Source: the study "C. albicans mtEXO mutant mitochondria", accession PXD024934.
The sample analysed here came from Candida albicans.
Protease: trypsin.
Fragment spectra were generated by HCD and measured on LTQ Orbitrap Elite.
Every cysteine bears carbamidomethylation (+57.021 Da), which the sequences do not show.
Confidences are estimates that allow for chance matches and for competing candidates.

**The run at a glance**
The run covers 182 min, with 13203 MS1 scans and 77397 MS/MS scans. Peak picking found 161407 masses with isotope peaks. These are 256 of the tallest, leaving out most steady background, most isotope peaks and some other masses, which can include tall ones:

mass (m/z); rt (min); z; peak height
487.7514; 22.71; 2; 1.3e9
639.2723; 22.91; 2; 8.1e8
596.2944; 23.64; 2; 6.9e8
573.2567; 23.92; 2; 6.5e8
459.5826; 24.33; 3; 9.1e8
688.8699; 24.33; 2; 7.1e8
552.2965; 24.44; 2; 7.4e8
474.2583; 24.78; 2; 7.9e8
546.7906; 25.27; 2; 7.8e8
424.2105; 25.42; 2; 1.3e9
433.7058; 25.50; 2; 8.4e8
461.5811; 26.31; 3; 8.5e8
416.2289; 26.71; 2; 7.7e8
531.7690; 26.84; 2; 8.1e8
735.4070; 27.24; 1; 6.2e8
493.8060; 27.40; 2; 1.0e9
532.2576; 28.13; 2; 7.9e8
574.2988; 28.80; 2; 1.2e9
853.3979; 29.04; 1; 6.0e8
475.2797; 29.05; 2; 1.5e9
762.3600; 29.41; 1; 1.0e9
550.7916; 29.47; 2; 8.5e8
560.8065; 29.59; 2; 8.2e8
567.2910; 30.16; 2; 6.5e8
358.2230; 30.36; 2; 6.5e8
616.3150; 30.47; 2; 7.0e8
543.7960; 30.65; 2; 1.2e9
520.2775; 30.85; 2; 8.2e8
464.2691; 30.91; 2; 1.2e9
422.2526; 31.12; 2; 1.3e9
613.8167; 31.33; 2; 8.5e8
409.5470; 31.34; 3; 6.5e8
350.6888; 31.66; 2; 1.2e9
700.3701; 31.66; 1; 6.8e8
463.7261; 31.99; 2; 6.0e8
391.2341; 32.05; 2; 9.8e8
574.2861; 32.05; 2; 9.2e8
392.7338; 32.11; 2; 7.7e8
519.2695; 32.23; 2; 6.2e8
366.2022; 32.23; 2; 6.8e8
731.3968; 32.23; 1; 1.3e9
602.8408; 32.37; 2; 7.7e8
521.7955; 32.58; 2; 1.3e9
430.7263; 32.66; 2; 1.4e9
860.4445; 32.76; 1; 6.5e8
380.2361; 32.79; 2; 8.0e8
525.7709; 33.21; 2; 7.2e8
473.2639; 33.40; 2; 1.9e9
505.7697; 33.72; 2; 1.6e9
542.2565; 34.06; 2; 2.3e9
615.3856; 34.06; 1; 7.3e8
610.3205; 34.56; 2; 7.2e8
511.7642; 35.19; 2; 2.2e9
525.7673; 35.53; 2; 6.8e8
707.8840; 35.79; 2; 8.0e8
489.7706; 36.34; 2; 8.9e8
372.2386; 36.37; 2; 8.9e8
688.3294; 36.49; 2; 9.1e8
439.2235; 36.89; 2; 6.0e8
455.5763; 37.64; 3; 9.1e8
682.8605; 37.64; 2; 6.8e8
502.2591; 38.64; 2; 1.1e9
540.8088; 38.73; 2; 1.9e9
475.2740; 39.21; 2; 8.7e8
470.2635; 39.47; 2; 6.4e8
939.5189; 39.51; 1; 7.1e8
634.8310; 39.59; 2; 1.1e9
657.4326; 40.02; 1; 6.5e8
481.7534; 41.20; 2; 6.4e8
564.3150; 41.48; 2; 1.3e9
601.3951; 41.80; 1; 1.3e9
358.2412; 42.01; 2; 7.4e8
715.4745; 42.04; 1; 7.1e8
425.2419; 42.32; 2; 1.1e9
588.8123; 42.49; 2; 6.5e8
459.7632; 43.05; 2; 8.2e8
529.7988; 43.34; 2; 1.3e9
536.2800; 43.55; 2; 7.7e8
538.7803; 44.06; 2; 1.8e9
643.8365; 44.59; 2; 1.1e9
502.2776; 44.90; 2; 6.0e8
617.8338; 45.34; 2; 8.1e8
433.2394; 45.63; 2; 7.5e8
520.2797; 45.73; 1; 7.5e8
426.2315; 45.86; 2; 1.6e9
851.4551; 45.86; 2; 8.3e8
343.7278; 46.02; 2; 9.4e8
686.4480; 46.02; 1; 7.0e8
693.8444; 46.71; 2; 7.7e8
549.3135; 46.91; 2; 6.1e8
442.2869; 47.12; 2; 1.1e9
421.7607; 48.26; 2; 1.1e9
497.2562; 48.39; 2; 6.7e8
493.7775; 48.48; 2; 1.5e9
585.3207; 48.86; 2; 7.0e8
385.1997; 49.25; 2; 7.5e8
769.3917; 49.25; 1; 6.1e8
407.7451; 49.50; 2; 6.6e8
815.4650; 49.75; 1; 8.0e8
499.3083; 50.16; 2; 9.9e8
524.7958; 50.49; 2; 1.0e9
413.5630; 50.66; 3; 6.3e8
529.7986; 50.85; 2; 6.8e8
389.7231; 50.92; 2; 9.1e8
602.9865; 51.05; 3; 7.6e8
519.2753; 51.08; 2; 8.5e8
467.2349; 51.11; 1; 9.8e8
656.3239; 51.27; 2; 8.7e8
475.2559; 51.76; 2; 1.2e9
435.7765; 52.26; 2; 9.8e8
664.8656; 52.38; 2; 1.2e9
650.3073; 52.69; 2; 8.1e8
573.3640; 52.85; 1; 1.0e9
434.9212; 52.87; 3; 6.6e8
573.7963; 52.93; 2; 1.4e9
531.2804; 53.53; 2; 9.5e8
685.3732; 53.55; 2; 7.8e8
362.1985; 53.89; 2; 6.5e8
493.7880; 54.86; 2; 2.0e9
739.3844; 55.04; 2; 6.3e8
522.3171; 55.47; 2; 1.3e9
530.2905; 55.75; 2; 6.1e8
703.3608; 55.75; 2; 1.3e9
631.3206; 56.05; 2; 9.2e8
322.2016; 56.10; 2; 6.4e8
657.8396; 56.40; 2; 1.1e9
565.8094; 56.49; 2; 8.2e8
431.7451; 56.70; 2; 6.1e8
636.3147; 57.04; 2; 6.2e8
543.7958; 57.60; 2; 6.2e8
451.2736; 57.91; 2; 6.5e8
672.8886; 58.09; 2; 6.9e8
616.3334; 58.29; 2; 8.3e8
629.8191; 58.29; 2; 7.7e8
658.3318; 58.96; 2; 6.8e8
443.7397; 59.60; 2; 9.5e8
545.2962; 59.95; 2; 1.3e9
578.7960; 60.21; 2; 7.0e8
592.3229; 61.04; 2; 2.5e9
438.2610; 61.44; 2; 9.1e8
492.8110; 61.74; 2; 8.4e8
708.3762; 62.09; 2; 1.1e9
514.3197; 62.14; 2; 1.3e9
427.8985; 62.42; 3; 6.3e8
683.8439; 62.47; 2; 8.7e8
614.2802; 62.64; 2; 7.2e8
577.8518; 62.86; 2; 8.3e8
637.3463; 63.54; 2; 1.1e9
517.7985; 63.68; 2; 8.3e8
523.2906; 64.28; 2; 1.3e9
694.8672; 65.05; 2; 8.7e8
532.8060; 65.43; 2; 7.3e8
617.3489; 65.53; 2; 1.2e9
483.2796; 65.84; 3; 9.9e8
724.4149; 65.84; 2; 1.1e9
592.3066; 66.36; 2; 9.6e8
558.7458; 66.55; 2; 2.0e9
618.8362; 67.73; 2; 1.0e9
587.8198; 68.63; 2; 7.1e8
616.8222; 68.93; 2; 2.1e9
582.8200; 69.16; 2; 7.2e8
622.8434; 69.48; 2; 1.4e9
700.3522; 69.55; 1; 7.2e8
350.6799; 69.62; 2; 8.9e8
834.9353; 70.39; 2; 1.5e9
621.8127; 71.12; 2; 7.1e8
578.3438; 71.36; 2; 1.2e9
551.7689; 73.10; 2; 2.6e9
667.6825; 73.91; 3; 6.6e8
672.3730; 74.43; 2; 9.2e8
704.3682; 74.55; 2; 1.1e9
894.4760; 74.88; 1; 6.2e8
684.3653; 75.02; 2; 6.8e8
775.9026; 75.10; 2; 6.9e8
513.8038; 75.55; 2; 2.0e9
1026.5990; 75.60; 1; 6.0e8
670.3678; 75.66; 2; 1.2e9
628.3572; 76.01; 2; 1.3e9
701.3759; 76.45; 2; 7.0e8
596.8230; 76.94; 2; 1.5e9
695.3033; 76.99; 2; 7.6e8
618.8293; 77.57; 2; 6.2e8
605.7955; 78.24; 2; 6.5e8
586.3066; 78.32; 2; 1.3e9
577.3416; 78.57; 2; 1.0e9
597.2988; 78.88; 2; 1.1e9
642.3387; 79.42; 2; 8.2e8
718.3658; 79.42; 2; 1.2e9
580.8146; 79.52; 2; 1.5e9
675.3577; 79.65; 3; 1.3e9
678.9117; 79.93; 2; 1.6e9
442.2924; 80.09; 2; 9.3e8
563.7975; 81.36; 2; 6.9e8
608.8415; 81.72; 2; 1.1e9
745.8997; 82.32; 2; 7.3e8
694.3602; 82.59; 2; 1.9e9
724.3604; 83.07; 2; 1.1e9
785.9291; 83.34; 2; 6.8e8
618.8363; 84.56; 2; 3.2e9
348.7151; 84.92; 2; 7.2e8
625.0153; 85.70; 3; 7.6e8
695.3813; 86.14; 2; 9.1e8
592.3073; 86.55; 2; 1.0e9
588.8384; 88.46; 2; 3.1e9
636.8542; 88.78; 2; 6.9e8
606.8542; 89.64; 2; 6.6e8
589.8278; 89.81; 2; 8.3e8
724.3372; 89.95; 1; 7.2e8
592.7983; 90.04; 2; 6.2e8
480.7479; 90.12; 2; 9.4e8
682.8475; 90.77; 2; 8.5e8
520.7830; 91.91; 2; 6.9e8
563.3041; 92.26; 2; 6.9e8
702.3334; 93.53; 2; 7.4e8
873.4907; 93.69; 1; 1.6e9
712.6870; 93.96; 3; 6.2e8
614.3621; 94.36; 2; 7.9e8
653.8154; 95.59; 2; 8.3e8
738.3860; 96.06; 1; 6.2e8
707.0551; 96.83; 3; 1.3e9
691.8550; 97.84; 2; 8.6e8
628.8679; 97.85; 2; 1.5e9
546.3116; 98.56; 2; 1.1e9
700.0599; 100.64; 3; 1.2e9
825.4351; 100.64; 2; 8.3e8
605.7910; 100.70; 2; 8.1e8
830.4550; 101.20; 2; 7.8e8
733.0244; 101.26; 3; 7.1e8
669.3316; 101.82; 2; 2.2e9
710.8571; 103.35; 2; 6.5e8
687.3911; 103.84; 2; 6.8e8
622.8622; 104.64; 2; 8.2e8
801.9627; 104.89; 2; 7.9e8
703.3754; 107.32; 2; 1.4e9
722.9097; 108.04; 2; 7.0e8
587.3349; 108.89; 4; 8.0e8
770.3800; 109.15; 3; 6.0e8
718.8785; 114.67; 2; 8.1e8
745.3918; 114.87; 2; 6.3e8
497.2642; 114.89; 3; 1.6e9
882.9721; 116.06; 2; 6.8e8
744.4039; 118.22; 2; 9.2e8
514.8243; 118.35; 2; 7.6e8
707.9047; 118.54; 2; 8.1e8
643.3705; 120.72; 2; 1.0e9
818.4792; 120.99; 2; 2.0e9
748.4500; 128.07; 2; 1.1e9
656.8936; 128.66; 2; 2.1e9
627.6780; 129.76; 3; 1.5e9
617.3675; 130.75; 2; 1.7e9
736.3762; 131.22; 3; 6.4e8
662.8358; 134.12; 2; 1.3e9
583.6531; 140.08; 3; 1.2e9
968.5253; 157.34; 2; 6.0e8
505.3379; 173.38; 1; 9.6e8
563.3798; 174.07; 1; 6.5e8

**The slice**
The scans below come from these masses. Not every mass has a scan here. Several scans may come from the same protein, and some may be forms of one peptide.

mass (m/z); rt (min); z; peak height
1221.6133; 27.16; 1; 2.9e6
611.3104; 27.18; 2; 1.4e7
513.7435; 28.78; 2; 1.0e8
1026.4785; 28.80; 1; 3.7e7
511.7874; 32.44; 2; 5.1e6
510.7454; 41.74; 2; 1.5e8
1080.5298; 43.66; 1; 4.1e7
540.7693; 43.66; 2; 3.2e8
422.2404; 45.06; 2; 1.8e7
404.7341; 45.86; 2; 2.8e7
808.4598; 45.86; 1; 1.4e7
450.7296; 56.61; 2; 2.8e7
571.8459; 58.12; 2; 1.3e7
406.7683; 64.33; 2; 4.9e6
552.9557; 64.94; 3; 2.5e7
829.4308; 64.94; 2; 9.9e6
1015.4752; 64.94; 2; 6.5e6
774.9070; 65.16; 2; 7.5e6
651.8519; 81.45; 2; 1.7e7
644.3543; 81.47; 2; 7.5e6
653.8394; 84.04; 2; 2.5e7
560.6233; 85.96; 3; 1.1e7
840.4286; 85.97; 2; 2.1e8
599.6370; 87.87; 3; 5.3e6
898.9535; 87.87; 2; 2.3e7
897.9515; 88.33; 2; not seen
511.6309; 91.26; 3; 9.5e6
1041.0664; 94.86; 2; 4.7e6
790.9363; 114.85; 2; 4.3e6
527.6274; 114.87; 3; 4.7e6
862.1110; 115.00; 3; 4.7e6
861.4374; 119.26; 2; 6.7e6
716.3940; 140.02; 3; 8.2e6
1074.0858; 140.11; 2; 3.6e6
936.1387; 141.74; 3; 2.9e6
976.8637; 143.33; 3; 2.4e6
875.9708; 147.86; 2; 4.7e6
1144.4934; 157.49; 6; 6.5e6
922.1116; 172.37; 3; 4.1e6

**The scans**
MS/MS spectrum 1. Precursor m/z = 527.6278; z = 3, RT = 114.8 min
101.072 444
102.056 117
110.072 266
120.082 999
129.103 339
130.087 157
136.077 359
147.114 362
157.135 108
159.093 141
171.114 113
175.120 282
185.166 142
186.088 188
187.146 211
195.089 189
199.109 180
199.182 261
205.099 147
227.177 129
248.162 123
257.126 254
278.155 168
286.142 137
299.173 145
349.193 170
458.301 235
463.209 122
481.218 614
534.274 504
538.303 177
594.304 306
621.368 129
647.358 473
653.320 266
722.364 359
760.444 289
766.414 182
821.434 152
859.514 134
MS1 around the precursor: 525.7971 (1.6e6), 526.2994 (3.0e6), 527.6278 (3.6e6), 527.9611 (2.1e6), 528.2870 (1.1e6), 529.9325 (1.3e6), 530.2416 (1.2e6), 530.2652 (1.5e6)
Annotated peaks: 481.218 = b5 | 534.274 = y5 | 647.358 = y6 | 101.072 = Imm-Q | 147.114 = y1 | 722.364 = b7 | 129.103 = y1-H2O | 594.304 = b6 | 760.444 = y7 | 110.072 = Imm-H | 199.182 = internal LI-CO | 257.126 = internal GQA | 195.089 = b2 | 186.088 = internal NA | 349.193 = y3 | 278.155 = y2 | 130.087 = y1-NH3 | 821.434 = b8 | 299.173 = internal NAL | 859.514 = y8 | 227.177 = internal LI | 463.209 = b5-H2O | 171.114 = internal IG
ID: GHTNALQVLIGQAMK, 99%
From: Glutamyl-tRNA(Gln) amidotransferase subunit B, mitochondrial (PET112, Q5A9Z1)

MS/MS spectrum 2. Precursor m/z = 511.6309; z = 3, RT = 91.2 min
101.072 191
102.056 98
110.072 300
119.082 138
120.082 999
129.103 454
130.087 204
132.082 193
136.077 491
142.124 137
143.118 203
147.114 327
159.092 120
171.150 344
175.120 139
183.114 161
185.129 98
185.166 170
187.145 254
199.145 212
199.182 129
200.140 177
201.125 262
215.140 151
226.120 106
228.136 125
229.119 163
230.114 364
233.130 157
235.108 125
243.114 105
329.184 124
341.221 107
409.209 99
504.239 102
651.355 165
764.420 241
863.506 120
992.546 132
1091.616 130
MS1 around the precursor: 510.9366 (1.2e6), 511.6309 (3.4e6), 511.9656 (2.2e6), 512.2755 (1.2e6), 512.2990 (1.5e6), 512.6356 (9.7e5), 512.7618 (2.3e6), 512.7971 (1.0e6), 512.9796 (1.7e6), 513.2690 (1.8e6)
Annotated peaks: 120.082 = Imm-F | 129.103 = y1-H2O | 147.114 = y1 | 187.145 = a2 | 130.087 = y1-NH3 | 101.072 = Imm-Q | 651.355 = y5 | 215.140 = b2 | 992.546 = y8 | 1091.616 = y9 | 329.184 = internal TQV | 863.506 = y7 | 409.209 = y3 | 102.056 = Imm-E
ID: ITQVVEVINKFDK, 99%
From: ATP-dependent RNA helicase DBP3 (DBP3, Q5APT8)

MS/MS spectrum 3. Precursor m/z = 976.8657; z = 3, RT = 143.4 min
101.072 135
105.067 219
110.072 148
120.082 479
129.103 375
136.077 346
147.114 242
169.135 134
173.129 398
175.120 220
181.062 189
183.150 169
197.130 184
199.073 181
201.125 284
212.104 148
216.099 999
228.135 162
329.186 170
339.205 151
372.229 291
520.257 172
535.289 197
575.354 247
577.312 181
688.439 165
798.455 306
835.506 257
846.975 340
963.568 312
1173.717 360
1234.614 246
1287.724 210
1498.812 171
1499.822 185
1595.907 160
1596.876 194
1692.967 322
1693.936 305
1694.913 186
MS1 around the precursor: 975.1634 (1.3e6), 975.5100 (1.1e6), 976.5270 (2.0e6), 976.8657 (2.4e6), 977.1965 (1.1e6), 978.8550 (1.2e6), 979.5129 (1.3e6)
Annotated peaks: none made
ID: none found

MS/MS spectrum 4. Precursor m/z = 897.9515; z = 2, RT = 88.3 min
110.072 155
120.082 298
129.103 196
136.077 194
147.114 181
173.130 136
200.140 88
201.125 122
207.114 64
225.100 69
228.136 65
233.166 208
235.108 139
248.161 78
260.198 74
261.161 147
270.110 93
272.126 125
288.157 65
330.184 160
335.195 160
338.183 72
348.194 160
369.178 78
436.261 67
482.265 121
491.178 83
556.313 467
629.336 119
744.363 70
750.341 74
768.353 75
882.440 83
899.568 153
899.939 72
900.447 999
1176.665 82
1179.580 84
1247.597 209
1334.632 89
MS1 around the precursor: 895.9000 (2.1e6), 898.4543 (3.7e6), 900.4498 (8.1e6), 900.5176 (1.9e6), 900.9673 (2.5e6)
Annotated peaks: 556.313 = y5 | 120.082 = Imm-F | 1247.597 = y11 | 233.166 = a2 | 129.103 = y1-H2O | 136.077 = Imm-Y | 147.114 = y1 | 330.184 = b3-H2O | 348.194 = b3 | 261.161 = b2 | 1334.632 = y12 | 248.161 = y2 | 288.157 = internal SLS
ID: LFSLSPTSYNEPPNTK, 90%
From: Glutamyl-tRNA(Gln) amidotransferase subunit B, mitochondrial (PET112, Q5A9Z1)

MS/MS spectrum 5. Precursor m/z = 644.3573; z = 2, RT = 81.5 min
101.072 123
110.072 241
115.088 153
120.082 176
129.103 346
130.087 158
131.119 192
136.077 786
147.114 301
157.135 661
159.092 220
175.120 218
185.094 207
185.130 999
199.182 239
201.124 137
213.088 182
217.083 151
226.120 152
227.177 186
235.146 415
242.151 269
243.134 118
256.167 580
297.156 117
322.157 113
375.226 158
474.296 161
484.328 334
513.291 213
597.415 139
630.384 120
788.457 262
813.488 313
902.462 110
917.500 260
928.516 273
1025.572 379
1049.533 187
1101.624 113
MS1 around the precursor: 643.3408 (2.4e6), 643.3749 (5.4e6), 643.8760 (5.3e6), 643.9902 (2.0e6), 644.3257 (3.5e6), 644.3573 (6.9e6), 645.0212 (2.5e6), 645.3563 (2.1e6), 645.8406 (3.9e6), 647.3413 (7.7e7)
Annotated peaks: 136.077 = Imm-Y | 235.146 = a2 | 1025.572 = y9 | 484.328 = y4 | 813.488 = y7 | 928.516 = y8 | 175.120 = y1 | 513.291 = y9++ | 597.415 = y5
ID: YVPDSELPVIR, 99%
From: Glutamyl-tRNA(Gln) amidotransferase subunit B, mitochondrial (PET112, Q5A9Z1)
Another precursor seems to contribute: IAALESAGVVVEK (2+), giving 147.114 = y1 | 185.130 = b2 | 256.167 = b3 | 375.226 = y3 | 474.296 = y4 | 630.384 = y6 | 788.457 = y8 | 917.500 = y9 | 1101.624 = y11

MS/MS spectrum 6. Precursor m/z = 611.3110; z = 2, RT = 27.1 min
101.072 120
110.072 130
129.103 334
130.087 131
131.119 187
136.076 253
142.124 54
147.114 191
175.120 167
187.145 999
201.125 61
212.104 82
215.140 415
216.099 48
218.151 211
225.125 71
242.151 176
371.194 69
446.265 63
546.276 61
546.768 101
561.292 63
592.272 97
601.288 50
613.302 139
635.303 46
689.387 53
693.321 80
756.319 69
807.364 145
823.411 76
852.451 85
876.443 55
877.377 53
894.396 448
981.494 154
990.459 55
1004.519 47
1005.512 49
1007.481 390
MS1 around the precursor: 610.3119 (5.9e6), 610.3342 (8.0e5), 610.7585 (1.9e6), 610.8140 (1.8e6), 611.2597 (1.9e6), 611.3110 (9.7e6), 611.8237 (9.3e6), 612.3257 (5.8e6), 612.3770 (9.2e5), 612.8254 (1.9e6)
Annotated peaks: 187.145 = a2 | 894.396 = y8 | 215.140 = b2 | 1007.481 = y9 | 175.120 = y1 | 807.364 = y7 | 592.272 = y5 | 693.321 = y6 | 201.125 = internal IS | 990.459 = y9-NH3 | 877.377 = y8-NH3 | 216.099 = internal NT
ID: TIISNTSNSER, 99%
From: ATP-dependent RNA helicase DBP3 (DBP3, Q5APT8)
Another precursor seems to contribute: LQEYKDVEAK (2+), giving 147.114 = y1 | 218.151 = y2 | 242.151 = b2 | 371.194 = b3 | 446.265 = y4 | 561.292 = y5 | 689.387 = y6 | 852.451 = y7 | 981.494 = y8

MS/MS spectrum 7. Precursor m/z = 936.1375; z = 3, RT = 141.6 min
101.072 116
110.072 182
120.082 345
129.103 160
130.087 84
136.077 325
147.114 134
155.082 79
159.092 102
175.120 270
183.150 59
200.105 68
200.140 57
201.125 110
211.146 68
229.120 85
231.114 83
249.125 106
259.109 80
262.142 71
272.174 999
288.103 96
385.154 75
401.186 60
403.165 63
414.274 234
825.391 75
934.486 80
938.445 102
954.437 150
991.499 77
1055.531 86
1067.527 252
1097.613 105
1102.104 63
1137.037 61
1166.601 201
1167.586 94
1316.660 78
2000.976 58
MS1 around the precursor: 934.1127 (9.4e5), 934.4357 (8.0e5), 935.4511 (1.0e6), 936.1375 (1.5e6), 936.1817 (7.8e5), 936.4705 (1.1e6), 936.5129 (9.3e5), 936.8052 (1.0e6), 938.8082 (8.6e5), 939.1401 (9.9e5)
Annotated peaks: none made
ID: unassigned

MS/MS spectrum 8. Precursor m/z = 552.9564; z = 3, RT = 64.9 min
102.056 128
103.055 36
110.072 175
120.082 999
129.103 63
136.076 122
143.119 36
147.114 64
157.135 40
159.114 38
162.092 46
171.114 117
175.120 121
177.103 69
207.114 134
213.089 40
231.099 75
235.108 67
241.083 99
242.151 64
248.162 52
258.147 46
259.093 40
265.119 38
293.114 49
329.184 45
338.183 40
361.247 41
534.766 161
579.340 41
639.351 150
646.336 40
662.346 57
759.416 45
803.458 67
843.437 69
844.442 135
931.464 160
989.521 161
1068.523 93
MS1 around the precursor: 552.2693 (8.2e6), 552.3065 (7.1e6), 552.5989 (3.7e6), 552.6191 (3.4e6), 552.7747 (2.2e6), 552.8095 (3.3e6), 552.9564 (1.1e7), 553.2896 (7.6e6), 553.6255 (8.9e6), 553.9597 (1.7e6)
Annotated peaks: 120.082 = Imm-F | 110.072 = Imm-H | 534.766 = y9++ | 931.464 = y8 | 207.114 = a2 | 175.120 = y1 | 171.114 = internal VA | 1068.523 = y9 | 235.108 = b2 | 242.151 = internal VAA | 662.346 = y12++ | 258.147 = internal SVA | 329.184 = internal LSQ | 759.416 = y6 | 646.336 = y5 | 143.119 = internal VA-CO
ID: FSVAAIHGDLSQQQR, 99%
From: ATP-dependent RNA helicase DBP3 (DBP3, Q5APT8)

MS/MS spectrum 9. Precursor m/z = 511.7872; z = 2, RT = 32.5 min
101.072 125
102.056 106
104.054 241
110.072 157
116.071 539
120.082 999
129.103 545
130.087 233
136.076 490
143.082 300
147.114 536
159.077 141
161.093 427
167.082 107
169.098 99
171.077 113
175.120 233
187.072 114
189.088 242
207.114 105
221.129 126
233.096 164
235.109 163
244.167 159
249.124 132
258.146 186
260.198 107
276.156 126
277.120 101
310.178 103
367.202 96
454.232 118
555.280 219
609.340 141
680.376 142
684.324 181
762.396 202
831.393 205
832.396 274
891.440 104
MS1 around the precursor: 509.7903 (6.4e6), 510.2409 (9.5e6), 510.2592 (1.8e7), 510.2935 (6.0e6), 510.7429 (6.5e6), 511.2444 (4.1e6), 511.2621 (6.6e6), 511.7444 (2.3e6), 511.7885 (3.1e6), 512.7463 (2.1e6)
Annotated peaks: 129.103 = y1-H2O | 147.114 = y1 | 130.087 = y1-NH3 | 244.167 = y2 | 110.072 = Imm-H | 159.077 = a2 | 454.232 = b5-H2O | 187.072 = b2 | 102.056 = Imm-E
ID: GETAIHGLPK, 60%; VDKAALYSR, 15%; something else, 25%
The evidence is split between these peptides.
From: MEMO1 family protein (CAALFM_C114030WA, A0A1D8PFU2), if the peptide is right

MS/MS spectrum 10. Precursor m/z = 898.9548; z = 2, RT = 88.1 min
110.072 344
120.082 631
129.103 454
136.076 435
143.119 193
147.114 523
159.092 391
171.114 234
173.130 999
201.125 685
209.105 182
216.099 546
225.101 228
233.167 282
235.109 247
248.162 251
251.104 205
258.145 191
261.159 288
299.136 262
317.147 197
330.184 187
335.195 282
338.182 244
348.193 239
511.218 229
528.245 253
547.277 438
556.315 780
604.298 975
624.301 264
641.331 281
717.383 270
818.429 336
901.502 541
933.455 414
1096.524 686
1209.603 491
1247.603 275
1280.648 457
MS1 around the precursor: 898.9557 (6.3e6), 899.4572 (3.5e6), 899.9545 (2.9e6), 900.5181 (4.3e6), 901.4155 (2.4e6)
Annotated peaks: 556.315 = y5 | 120.082 = Imm-F | 147.114 = y1 | 129.103 = y1-H2O | 136.076 = Imm-Y | 261.159 = b2 | 233.167 = a2 | 1247.603 = y11 | 624.301 = y11++ | 248.162 = y2 | 348.193 = b3 | 330.184 = b3-H2O
ID: LFSLSPTSYNEPPNTK selected as M+2, 90%
From: Glutamyl-tRNA(Gln) amidotransferase subunit B, mitochondrial (PET112, Q5A9Z1)

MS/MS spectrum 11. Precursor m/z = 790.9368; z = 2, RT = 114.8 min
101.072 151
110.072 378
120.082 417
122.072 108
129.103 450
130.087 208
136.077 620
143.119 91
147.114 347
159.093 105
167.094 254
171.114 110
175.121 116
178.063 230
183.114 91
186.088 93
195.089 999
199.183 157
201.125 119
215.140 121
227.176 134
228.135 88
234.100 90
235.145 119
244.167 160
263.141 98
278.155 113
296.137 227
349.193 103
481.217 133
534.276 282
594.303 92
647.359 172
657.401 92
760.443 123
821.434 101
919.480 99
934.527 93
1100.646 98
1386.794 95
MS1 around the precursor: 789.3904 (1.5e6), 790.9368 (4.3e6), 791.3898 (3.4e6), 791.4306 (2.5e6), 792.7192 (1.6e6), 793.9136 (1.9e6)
The same neutral mass as scan 1, at another charge and at about the same time. The peaks in common include scan 1's b6, b8, y1, y2, y3, y5, y6 and y7.
Annotated peaks: 195.089 = b2 | 129.103 = y1-H2O | 110.072 = Imm-H | 147.114 = y1 | 534.276 = y5 | 167.094 = a2 | 296.137 = b3 | 130.087 = y1-NH3 | 647.359 = y6 | 199.183 = internal LI-CO | 101.072 = Imm-Q | 227.176 = internal LI | 481.217 = b5 | 760.443 = y7 | 278.155 = y2 | 171.114 = internal IG | 349.193 = y3 | 821.434 = b8 | 1386.794 = y13 | 186.088 = internal NA | 594.303 = b6 | 143.119 = internal IG-CO | 228.135 = internal QV
ID: GHTNALQVLIGQAMK, 99%
From: Glutamyl-tRNA(Gln) amidotransferase subunit B, mitochondrial (PET112, Q5A9Z1)

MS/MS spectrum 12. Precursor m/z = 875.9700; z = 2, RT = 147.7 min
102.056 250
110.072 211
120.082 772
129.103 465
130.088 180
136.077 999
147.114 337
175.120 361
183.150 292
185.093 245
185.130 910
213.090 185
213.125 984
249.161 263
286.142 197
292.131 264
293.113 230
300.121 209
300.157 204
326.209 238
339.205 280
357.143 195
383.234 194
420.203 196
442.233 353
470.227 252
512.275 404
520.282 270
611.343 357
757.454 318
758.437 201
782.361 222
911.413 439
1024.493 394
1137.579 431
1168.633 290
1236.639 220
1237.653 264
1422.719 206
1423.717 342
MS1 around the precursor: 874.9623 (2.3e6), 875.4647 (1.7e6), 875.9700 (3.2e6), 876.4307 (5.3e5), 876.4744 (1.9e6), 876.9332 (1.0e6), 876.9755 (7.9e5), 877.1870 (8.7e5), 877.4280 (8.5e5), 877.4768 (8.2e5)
Annotated peaks: 136.077 = Imm-Y | 120.082 = Imm-F | 129.103 = y1-H2O | 611.343 = internal PSIIEA | 442.233 = a5 | 147.114 = y1 | 757.454 = y7 | 1168.633 = y10 | 470.227 = b5 | 102.056 = Imm-E | 185.093 = b2 | 300.121 = b3 | 286.142 = internal DGL | 357.143 = b4 | 130.088 = y1-NH3
ID: SPDGLLYTFPSIIEAK, 90%
From: Aspartate aminotransferase (AAT22, A0A1D8PL85)

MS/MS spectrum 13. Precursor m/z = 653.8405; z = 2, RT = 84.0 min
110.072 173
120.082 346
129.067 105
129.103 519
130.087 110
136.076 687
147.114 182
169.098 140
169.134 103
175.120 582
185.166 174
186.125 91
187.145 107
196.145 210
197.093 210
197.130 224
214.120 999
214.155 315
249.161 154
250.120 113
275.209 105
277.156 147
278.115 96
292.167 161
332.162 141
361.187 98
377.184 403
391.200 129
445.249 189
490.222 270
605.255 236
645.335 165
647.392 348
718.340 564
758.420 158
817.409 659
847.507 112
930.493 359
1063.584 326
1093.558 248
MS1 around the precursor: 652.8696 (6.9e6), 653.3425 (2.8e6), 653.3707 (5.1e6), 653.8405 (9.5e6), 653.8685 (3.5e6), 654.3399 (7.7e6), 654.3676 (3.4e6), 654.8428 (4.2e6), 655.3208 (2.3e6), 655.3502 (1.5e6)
Annotated peaks: 214.120 = b2 | 136.076 = Imm-Y | 817.409 = y7 | 175.120 = y1 | 718.340 = y6 | 377.184 = b3 | 930.493 = y8 | 1093.558 = y9 | 605.255 = y5 | 197.093 = b2-NH3 | 249.161 = internal YL-CO | 277.156 = internal YL | 391.200 = internal NYL | 250.120 = internal NY-CO | 361.187 = y3 | 278.115 = internal NY | 186.125 = a2
ID: VNYLVLDEADR, 99%
From: ATP-dependent RNA helicase DBP3 (DBP3, Q5APT8)

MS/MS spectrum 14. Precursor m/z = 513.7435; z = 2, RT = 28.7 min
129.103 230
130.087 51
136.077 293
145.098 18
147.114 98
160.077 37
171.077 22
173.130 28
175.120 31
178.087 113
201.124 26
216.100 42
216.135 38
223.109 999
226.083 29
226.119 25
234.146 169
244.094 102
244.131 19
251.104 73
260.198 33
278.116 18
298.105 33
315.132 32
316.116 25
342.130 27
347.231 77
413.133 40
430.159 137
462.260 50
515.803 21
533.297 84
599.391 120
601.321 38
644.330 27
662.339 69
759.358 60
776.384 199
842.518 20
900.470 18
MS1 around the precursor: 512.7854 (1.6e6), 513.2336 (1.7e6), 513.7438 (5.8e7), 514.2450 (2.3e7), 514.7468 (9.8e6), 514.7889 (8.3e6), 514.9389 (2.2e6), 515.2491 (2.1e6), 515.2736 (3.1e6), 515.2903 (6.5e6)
Annotated peaks: 223.109 = a2 | 136.077 = Imm-Y | 129.103 = y1-H2O | 776.384 = y7 | 234.146 = y2 | 430.159 = internal NEAD | 244.094 = internal NE | 147.114 = y1 | 533.297 = y5 | 347.231 = y3 | 251.104 = b2 | 662.339 = y6 | 759.358 = y7-NH3 | 130.087 = y1-NH3 | 462.260 = y4 | 216.100 = internal NE-CO | 216.135 = y2-H2O | 298.105 = internal EAD-H2O | 315.132 = internal NEA | 226.083 = internal NE-H2O | 173.130 = internal IS-CO | 644.330 = y6-H2O | 201.124 = internal IS | 316.116 = internal EAD | 278.116 = internal YN
ID: SYNEADISK, 99%
From: Mitochondrial import inner membrane translocase subunit (TIM10, A0A1D8PLH1)

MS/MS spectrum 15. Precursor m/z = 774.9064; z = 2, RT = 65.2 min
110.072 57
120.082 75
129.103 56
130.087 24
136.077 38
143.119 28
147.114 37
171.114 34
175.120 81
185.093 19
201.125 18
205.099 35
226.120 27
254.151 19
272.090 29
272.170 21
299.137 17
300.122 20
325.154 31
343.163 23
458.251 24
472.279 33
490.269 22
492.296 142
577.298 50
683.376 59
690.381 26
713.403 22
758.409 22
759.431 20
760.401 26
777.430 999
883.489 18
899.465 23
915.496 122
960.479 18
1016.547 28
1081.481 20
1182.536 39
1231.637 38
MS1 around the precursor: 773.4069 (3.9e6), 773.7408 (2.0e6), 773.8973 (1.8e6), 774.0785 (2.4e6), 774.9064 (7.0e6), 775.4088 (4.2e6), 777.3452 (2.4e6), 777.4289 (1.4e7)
Annotated peaks: 915.496 = y8 | 120.082 = Imm-F | 129.103 = y1-H2O | 577.298 = y5 | 1231.637 = y12 | 147.114 = y1 | 205.099 = b2 | 1016.547 = y9 | 690.381 = y6 | 130.087 = y1-NH3 | 458.251 = y8++ | 490.269 = y4
ID: FGLGGTTPQISSQQK, 99%
From: Mitochondrial import inner membrane translocase subunit (TIM10, A0A1D8PLH1)

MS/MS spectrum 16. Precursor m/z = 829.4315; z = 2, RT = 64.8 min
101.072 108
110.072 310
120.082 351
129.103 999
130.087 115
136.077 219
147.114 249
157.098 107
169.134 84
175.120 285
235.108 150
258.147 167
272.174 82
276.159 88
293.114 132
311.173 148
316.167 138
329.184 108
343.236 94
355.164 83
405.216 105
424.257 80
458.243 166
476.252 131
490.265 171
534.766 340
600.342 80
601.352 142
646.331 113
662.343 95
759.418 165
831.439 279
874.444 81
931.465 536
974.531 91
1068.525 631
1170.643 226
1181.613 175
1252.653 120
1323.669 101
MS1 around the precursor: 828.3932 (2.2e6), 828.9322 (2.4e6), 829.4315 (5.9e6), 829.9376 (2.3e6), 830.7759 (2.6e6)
Annotated peaks: 1068.525 = y9 | 931.465 = y8 | 120.082 = Imm-F | 534.766 = y9++ | 110.072 = Imm-H | 175.120 = y1 | 1181.613 = y10 | 258.147 = internal SVA | 458.243 = b5-H2O | 759.418 = y6 | 235.108 = b2 | 311.173 = internal LSQ-H2O | 316.167 = b3-H2O | 476.252 = b5 | 1252.653 = y11 | 646.331 = y5 | 329.184 = internal LSQ | 101.072 = Imm-Q | 405.216 = b4 | 662.343 = y12++ | 874.444 = y7
ID: FSVAAIHGDLSQQQR selected as M+1, 99%
From: ATP-dependent RNA helicase DBP3 (DBP3, Q5APT8)

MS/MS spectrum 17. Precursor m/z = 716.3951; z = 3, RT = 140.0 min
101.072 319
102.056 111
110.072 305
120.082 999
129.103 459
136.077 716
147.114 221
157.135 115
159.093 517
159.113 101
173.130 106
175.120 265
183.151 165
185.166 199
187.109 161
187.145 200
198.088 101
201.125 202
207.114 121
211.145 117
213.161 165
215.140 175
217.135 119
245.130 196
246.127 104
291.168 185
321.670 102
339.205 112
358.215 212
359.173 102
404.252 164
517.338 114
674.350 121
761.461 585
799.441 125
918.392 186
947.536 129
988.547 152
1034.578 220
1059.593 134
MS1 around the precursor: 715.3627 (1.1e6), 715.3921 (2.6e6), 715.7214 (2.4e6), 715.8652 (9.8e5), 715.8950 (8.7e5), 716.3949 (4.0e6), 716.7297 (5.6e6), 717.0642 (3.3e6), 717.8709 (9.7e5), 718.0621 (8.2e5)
Annotated peaks: 120.082 = Imm-F | 761.461 = y7 | 159.093 = Imm-W | 129.103 = y1-H2O | 101.072 = Imm-Q | 147.114 = y1 | 1034.578 = y9 | 358.215 = internal PFL | 291.168 = y3 | 404.252 = y4 | 187.109 = y2-NH3 | 947.536 = y8 | 799.441 = b7 | 517.338 = y5 | 339.205 = internal PIQ
ID: FDKPTPIQSVSWPFLLSGK, 90%
From: ATP-dependent RNA helicase DBP3 (DBP3, Q5APT8)

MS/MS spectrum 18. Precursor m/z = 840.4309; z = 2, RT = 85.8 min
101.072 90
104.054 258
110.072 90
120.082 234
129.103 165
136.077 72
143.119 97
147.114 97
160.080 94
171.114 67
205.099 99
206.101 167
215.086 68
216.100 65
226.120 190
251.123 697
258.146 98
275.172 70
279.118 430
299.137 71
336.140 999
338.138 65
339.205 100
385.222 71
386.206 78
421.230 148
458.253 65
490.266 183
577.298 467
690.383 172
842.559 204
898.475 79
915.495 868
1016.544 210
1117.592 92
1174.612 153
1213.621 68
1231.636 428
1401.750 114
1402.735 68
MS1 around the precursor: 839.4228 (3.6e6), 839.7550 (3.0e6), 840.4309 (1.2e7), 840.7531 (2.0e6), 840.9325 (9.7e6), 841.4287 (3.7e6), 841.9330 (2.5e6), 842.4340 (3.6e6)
Against scan 15, this peptide measures about 131.05 Da heavier. Shared peaks include scan 15's y1, y4, y5, y6, y8, y8++, y9 and y12. Moved by the same mass: scan 15's b2 to 336.140 (b3 here).
Annotated peaks: 336.140 = b3 | 915.495 = y8 | 251.123 = a2 | 577.298 = y5 | 279.118 = b2 | 1231.636 = y12 | 104.054 = Imm-M | 120.082 = Imm-F | 1016.544 = y9 | 226.120 = internal PQ | 490.266 = y4 | 690.383 = y6 | 129.103 = y1-H2O | 1174.612 = y11 | 1401.750 = y14 | 339.205 = internal PQI | 205.099 = internal FG | 258.146 = y2-NH3 | 143.119 = internal GL-CO | 147.114 = y1 | 1117.592 = y10 | 101.072 = Imm-Q | 898.475 = y8-NH3 | 386.206 = y3-NH3 | 385.222 = y3-H2O | 275.172 = y2 | 1213.621 = y12-H2O | 171.114 = internal GL | 216.100 = internal SQ | 458.253 = y8++
ID: MFGLGGTTPQISSQQK, 99%
From: Mitochondrial import inner membrane translocase subunit (TIM10, A0A1D8PLH1)

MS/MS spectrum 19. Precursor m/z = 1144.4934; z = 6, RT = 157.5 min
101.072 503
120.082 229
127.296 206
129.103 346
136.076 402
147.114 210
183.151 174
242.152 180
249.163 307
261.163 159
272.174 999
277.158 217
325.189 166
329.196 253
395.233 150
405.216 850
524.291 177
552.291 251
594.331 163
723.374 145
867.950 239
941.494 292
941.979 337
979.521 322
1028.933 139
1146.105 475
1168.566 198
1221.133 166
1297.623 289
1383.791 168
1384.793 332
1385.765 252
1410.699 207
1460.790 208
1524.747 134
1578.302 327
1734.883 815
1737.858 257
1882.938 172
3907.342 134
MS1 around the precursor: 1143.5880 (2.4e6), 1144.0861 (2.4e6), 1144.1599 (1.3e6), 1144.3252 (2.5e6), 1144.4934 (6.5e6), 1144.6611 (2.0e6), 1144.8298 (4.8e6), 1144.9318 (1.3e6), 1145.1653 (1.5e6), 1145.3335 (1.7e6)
Annotated peaks: none made
ID: not identified

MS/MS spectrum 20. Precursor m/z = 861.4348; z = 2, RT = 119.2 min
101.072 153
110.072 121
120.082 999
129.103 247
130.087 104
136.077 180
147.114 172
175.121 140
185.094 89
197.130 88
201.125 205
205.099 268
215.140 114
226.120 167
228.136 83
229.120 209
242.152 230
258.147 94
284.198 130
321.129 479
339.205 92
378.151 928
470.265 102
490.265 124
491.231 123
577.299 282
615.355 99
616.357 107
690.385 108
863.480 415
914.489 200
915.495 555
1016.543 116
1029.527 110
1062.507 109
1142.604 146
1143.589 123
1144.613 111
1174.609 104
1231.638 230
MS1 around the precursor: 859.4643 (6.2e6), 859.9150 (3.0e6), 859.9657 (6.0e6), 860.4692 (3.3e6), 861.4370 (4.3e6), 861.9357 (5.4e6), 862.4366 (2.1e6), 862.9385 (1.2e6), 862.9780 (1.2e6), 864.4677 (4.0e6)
Relative to scan 18, this peptide measures about 42.01 Da heavier. Shared peaks include that scan's y1, y4, y5, y6, y8, y9, y11 and y12. Moved by the same mass: scan 18's b2 to 321.129, b3 to 378.151.
Annotated peaks: 120.082 = Imm-F | 378.151 = b3 | 915.495 = y8 | 321.129 = b2 | 577.299 = y5 | 205.099 = internal FG | 129.103 = y1-H2O | 242.152 = internal QI | 1231.638 = y12 | 201.125 = internal IS | 147.114 = y1 | 226.120 = internal PQ | 101.072 = Imm-Q | 490.265 = y4 | 491.231 = b4 | 1016.543 = y9 | 690.385 = y6 | 130.087 = y1-NH3 | 1174.609 = y11 | 258.147 = y2-NH3 | 339.205 = internal PQI | 228.136 = internal GLG
ID: [Acetyl]-MFGLGGTTPQISSQQK, 99%
From: Mitochondrial import inner membrane translocase subunit (TIM10, A0A1D8PLH1)

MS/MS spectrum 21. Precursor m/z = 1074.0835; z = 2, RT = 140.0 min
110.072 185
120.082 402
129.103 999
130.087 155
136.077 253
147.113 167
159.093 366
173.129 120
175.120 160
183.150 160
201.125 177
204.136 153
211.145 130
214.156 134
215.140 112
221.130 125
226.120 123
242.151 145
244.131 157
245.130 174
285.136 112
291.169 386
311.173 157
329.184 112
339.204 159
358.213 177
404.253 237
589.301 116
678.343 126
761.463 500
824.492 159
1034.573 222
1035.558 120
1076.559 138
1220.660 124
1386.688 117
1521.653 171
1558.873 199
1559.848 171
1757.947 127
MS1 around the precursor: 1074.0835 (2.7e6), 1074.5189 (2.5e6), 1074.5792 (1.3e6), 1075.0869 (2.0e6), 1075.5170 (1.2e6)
The same neutral mass as scan 17, at another charge and at about the same time. Recurring here: scan 17's y1, y3, y4, y7 and y9.
Annotated peaks: 129.103 = y1-H2O | 761.463 = y7 | 120.082 = Imm-F | 291.169 = y3 | 159.093 = Imm-W | 404.253 = y4 | 1034.573 = y9 | 1558.873 = y14 | 358.213 = internal PFL | 147.113 = y1 | 339.204 = internal PIQ | 311.173 = internal IQS-H2O | 130.087 = y1-NH3 | 204.136 = y2 | 589.301 = b5 | 329.184 = internal IQS
ID: FDKPTPIQSVSWPFLLSGK, 90%
From: ATP-dependent RNA helicase DBP3 (DBP3, Q5APT8)

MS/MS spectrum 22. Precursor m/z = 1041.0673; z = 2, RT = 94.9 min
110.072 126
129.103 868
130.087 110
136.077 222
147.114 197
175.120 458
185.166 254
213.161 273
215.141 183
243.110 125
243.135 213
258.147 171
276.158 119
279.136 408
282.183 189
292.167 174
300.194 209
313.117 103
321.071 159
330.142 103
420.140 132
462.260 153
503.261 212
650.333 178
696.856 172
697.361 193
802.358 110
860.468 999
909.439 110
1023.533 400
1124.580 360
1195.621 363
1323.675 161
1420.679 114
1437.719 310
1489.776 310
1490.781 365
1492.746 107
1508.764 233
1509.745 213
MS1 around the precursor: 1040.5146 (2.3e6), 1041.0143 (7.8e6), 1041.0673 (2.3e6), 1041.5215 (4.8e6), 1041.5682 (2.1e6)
Annotated peaks: none made
ID: no reliable match

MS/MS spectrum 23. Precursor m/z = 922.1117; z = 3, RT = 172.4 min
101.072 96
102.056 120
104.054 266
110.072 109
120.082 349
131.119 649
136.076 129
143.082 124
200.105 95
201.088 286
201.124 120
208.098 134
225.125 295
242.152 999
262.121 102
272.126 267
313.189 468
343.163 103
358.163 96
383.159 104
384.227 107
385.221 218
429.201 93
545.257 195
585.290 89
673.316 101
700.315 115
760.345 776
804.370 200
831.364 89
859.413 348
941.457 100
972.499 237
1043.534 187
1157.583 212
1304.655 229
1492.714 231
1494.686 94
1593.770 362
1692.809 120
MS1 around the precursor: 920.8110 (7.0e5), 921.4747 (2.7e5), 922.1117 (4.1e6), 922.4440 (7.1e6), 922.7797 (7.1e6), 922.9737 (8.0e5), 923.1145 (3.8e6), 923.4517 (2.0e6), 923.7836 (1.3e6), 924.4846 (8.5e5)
Annotated peaks: 242.152 = b2 | 760.345 = y6 | 313.189 = b3 | 1593.770 = y14 | 120.082 = Imm-F | 859.413 = y7 | 225.125 = b2-NH3 | 201.088 = internal AE | 272.126 = internal AAE | 104.054 = Imm-M | 972.499 = y8 | 1492.714 = y13 | 1304.655 = y11 | 385.221 = y3 | 1157.583 = y10 | 545.257 = y4 | 1043.534 = y9 | 143.082 = internal AA | 102.056 = Imm-E | 1692.809 = y15 | 201.124 = internal VT | 110.072 = Imm-H | 384.227 = b4 | 343.163 = internal AAEA | 262.121 = internal FN | 673.316 = y5 | 941.457 = b9 | 358.163 = internal ELD | 101.072 = Imm-Q | 200.105 = internal QA | 429.201 = internal AELD
ID: LQAAEAELDMVTGMFNALVSQCHTK, 99%
From: Mitochondrial import inner membrane translocase subunit (TIM10, A0A1D8PLH1)

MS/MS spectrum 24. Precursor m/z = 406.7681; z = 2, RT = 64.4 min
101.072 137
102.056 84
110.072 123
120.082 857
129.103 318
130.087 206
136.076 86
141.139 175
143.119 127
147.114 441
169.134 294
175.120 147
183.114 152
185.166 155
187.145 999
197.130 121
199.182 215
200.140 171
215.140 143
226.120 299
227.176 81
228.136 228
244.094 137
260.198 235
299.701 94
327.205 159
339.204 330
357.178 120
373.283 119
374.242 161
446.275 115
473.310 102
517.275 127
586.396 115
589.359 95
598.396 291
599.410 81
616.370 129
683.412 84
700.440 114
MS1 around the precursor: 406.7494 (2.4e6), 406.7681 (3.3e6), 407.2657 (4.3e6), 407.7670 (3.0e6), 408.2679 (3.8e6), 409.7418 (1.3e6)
Annotated peaks: 187.145 = a2 | 147.114 = y1 | 339.204 = internal LPQ | 129.103 = y1-H2O | 598.396 = y5 | 260.198 = y2 | 130.087 = y1-NH3 | 215.140 = b2 | 101.072 = Imm-Q | 197.130 = b2-H2O | 373.283 = y3 | 299.701 = y5++
ID: TLPQLIK, 95%
From: Glutamyl-tRNA(Gln) amidotransferase subunit B, mitochondrial (PET112, Q5A9Z1)

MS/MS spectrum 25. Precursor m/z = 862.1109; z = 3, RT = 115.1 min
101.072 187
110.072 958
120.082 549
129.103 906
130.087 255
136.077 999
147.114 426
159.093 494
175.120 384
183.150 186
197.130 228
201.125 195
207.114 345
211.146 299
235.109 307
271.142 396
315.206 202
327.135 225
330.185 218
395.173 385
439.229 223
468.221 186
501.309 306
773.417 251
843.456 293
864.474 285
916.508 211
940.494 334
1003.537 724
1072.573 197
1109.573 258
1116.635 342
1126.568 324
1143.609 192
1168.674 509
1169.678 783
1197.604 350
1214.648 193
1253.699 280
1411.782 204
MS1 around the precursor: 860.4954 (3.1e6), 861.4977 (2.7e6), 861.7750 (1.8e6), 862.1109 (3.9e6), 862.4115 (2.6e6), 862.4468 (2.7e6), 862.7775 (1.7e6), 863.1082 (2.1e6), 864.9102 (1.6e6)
Annotated peaks: 110.072 = Imm-H | 1003.537 = y9 | 120.082 = Imm-F | 175.120 = y1 | 1116.635 = y10 | 1253.699 = y11 | 916.508 = y8 | 468.221 = b5
ID: GTAHTLFTEDEKHLSGALCNILR selected as M+1, 90%
From: ATP-dependent RNA helicase DBP3 (DBP3, Q5APT8)

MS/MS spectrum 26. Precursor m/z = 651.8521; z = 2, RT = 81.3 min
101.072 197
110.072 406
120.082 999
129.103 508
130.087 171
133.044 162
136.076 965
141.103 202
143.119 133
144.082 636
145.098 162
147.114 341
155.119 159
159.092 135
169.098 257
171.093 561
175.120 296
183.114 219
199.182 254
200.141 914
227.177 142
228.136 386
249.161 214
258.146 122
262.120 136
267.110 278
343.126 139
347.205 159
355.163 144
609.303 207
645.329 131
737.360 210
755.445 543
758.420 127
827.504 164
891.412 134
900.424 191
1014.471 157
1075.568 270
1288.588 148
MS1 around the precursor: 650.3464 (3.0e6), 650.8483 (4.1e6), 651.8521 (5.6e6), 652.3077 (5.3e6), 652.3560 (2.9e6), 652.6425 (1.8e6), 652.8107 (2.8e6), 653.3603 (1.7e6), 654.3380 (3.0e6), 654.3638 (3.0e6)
Annotated peaks: 200.141 = a2 | 129.103 = y1-H2O | 228.136 = b2 | 147.114 = y1 | 1075.568 = y11 | 130.087 = y1-NH3 | 355.163 = b4-NH3
ID: NLGSSGEIVDALK, 60%; something else, 40%
From: Glutamyl-tRNA(Gln) amidotransferase subunit B, mitochondrial (PET112, Q5A9Z1), if the peptide is right
Another precursor seems to contribute: AAFNYQFDATR (2+), giving 175.120 = y1 | 347.205 = y3 | 609.303 = y5 | 737.360 = y6 | 900.424 = y7 | 1014.471 = y8

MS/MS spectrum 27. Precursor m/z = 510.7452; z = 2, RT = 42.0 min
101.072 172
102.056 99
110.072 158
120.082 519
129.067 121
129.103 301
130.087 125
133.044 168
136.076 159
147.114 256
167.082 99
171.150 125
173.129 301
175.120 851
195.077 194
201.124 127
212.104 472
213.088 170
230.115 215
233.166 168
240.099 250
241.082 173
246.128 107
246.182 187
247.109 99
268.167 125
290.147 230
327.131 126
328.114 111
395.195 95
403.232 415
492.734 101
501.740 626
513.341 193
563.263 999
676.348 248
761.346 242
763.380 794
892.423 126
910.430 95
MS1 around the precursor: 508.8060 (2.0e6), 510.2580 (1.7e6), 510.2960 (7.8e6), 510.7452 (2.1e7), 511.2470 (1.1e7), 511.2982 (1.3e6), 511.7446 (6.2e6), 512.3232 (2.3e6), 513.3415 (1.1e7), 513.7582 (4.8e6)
Annotated peaks: 563.263 = y4 | 175.120 = y1 | 763.380 = y6 | 501.740 = precursor-H2O++ | 403.232 = y3 | 173.129 = internal SL-CO | 240.099 = b2-H2O | 676.348 = y5 | 290.147 = y2 | 230.115 = a2 | 241.082 = b2-NH3 | 101.072 = a1 | 133.044 = Imm-C(cam) | 201.124 = internal SL | 892.423 = y7 | 327.131 = b3-H2O | 328.114 = b3-NH3 | 102.056 = Imm-E
ID: QESLCLDR, 99%
From: Mitochondrial import inner membrane translocase subunit (TIM10, A0A1D8PLH1)

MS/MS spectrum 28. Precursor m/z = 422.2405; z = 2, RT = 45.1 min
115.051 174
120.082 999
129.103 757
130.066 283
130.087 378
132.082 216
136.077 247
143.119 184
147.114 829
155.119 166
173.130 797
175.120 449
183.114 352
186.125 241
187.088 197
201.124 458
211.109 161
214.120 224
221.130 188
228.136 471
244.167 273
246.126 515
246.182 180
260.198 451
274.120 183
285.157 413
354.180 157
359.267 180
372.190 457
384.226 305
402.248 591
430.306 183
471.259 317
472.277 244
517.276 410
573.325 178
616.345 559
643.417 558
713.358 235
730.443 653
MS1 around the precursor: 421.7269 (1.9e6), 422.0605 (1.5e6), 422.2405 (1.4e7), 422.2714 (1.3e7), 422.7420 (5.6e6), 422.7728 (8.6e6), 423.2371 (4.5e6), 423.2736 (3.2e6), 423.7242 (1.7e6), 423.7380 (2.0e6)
Annotated peaks: 402.248 = y3 | 616.345 = y5 | 228.136 = b2 | 175.120 = y1 | 517.276 = y4 | 713.358 = y6-NH3 | 211.109 = b2-NH3
ID: INVDLNR, 98%
From: Glutamyl-tRNA(Gln) amidotransferase subunit B, mitochondrial (PET112, Q5A9Z1)

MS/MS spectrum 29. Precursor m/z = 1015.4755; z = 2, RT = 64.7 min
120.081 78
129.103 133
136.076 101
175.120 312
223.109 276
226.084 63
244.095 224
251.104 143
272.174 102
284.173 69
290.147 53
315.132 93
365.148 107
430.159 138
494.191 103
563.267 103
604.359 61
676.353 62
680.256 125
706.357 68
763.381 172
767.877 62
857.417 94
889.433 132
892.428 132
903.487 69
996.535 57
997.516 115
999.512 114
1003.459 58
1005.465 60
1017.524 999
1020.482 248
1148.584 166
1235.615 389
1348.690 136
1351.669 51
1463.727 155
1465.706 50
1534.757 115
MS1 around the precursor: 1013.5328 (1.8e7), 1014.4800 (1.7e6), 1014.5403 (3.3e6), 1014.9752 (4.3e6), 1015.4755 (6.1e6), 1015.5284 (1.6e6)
Annotated peaks: 1235.615 = y10 | 175.120 = y1 | 223.109 = a2 | 1020.482 = y8 | 244.095 = internal NE | 763.381 = y6 | 1148.584 = y9 | 1463.727 = y12 | 251.104 = b2 | 430.159 = internal NEAD | 1348.690 = y11 | 892.428 = y7 | 889.433 = y15++ | 680.256 = b6 | 1534.757 = y13 | 365.148 = b3 | 494.191 = b4 | 563.267 = y4 | 136.076 = Imm-Y | 315.132 = internal NEA | 226.084 = internal NE-H2O | 676.353 = y5 | 767.877 = y13++ | 1005.465 = precursor-H2O++ | 1003.459 = y8-NH3 | 290.147 = y2 | 1465.706 = b13
ID: SYNEADISKQESLCLDR selected as M+2, 99%
From: Mitochondrial import inner membrane translocase subunit (TIM10, A0A1D8PLH1)

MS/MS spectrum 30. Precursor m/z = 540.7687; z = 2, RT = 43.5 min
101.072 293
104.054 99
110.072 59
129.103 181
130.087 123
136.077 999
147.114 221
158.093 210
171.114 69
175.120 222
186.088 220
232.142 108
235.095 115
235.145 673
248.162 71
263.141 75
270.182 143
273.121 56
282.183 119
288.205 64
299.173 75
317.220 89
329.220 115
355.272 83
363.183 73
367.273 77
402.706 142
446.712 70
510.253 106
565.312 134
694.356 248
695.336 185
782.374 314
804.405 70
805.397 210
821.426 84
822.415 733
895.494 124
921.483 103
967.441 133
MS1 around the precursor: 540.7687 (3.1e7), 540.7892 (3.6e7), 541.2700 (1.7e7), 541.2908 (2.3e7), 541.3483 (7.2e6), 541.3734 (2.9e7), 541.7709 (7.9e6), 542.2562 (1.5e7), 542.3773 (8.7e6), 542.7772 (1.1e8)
Annotated peaks: 782.374 = y7 | 101.072 = Imm-Q | 175.120 = y1 | 158.093 = y1-NH3 | 695.336 = y6 | 967.441 = y9 | 232.142 = y2 | 510.253 = y4 | 104.054 = Imm-M | 299.173 = b3 | 363.183 = y3 | 446.712 = y8-H2O++ | 171.114 = b2 | 273.121 = internal GQS
ID: LGQSGQFMGR, 99%
From: Mitochondrial import inner membrane translocase subunit (TIM10, A0A1D8PLH1)

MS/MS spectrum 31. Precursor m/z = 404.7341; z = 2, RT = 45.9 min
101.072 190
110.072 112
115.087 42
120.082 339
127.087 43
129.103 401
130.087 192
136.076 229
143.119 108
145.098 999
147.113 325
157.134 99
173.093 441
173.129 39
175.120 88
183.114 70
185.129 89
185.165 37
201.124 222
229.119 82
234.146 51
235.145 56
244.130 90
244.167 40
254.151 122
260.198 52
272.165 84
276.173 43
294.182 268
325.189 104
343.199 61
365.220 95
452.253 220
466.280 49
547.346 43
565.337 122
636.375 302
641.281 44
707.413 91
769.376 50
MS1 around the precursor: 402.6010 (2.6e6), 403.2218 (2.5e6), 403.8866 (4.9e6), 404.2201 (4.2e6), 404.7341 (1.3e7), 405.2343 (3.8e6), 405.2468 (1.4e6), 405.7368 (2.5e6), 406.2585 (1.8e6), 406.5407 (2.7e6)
Annotated peaks: 145.098 = a2 | 173.093 = b2 | 129.103 = y1-H2O | 120.082 = Imm-F | 147.113 = y1 | 636.375 = y6 | 294.182 = y2 | 201.124 = internal LS | 452.253 = y4 | 130.087 = y1-NH3 | 565.337 = y5 | 157.134 = internal AL-CO | 365.220 = y3 | 707.413 = y7 | 244.130 = b3 | 185.129 = internal AL | 183.114 = internal LS-H2O | 343.199 = internal AALS | 276.173 = y2-H2O | 173.129 = internal LS-CO
ID: TAALSAFK, 99%
From: ATP-dependent RNA helicase DBP3 (DBP3, Q5APT8)

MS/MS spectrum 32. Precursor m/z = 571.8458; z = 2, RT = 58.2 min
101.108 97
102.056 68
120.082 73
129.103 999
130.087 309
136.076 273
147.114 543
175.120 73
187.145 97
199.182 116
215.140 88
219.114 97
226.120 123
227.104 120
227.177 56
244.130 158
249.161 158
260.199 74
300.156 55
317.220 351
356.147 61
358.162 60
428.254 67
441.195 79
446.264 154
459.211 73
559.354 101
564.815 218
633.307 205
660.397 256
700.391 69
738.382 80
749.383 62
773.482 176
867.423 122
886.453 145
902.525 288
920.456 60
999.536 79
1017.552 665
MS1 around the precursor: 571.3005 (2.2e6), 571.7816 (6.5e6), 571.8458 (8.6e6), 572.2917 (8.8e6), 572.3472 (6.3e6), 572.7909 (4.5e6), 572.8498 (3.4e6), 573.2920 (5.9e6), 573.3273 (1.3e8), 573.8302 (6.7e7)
Annotated peaks: 129.103 = y1-H2O | 147.114 = y1 | 130.087 = y1-NH3 | 244.130 = y2-NH3 | 101.108 = Imm-K | 187.145 = a2 | 215.140 = b2 | 102.056 = Imm-E
ID: ITQVVEVINK, 60%; something else, 40%
From: ATP-dependent RNA helicase DBP3 (DBP3, Q5APT8), if the peptide is right

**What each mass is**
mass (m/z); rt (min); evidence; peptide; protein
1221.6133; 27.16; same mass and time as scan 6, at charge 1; TIISNTSNSER; DBP3
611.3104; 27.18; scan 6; TIISNTSNSER; DBP3
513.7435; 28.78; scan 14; SYNEADISK; TIM10
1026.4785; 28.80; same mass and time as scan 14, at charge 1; SYNEADISK; TIM10
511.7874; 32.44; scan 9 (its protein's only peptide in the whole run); GETAIHGLPK (uncertain); MEMO1 family protein (A0A1D8PFU2), if the peptide is right (rests on one peptide)
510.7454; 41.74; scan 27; QESLCLDR; TIM10
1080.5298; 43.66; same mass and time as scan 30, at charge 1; LGQSGQFMGR; TIM10
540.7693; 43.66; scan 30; LGQSGQFMGR; TIM10
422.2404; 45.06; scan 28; INVDLNR; PET112
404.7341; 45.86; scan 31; TAALSAFK; DBP3
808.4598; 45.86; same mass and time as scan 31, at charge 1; TAALSAFK; DBP3
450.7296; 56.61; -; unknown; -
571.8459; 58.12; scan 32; ITQVVEVINK (uncertain); DBP3, if the peptide is right
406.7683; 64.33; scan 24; TLPQLIK; PET112
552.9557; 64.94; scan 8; FSVAAIHGDLSQQQR; DBP3
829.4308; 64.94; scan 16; FSVAAIHGDLSQQQR selected as M+1; DBP3
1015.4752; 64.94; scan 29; SYNEADISKQESLCLDR selected as M+2; TIM10
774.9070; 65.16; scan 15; FGLGGTTPQISSQQK; TIM10
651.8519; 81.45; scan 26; NLGSSGEIVDALK (uncertain); PET112, if the peptide is right
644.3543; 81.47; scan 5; YVPDSELPVIR; PET112
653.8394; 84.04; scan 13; VNYLVLDEADR; DBP3
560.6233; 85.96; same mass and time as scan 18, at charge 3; MFGLGGTTPQISSQQK; TIM10
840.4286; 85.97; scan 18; MFGLGGTTPQISSQQK; TIM10
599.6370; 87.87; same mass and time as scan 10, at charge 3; LFSLSPTSYNEPPNTK selected as M+2; PET112
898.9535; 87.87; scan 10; LFSLSPTSYNEPPNTK selected as M+2; PET112
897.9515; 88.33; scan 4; LFSLSPTSYNEPPNTK; PET112
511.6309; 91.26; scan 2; ITQVVEVINKFDK; DBP3
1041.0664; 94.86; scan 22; unknown; -
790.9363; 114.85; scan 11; GHTNALQVLIGQAMK; PET112
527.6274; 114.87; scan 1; GHTNALQVLIGQAMK; PET112
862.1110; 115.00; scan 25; GTAHTLFTEDEKHLSGALCNILR selected as M+1; DBP3
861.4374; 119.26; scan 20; [Acetyl]-MFGLGGTTPQISSQQK; TIM10
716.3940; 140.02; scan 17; FDKPTPIQSVSWPFLLSGK; DBP3
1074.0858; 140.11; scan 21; FDKPTPIQSVSWPFLLSGK; DBP3
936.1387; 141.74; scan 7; unknown; -
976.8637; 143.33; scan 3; unknown; -
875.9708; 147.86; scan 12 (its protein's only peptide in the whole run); SPDGLLYTFPSIIEAK; AAT22 (rests on one peptide)
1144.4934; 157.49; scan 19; unknown; -
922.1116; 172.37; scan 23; LQAAEAELDMVTGMFNALVSQCHTK; TIM10

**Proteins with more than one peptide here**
- Scans 1, 4, 5, 10, 11, 24 and 28: 5 peptides of Glutamyl-tRNA(Gln) amidotransferase subunit B, mitochondrial (PET112, Q5A9Z1). These scans cover residues 38-53, 156-162, 280-290, 410-416 and 454-468 of its 488 residues. Scan 26 may belong here too.
- Scans 2, 6, 8, 13, 16, 17, 21, 25 and 31: 7 peptides of ATP-dependent RNA helicase DBP3 (DBP3, Q5APT8). These scans cover residues 173-191, 297-307, 319-329, 370-382, 425-447 and 498-520 of its 564 residues. Scan 32 may belong here too.
- Scans 14, 15, 18, 20, 23, 27, 29 and 30: 7 peptides of Mitochondrial import inner membrane translocase subunit (TIM10, A0A1D8PLH1). These scans cover residues 1-41, 46-62 and 81-90 of its 91 residues.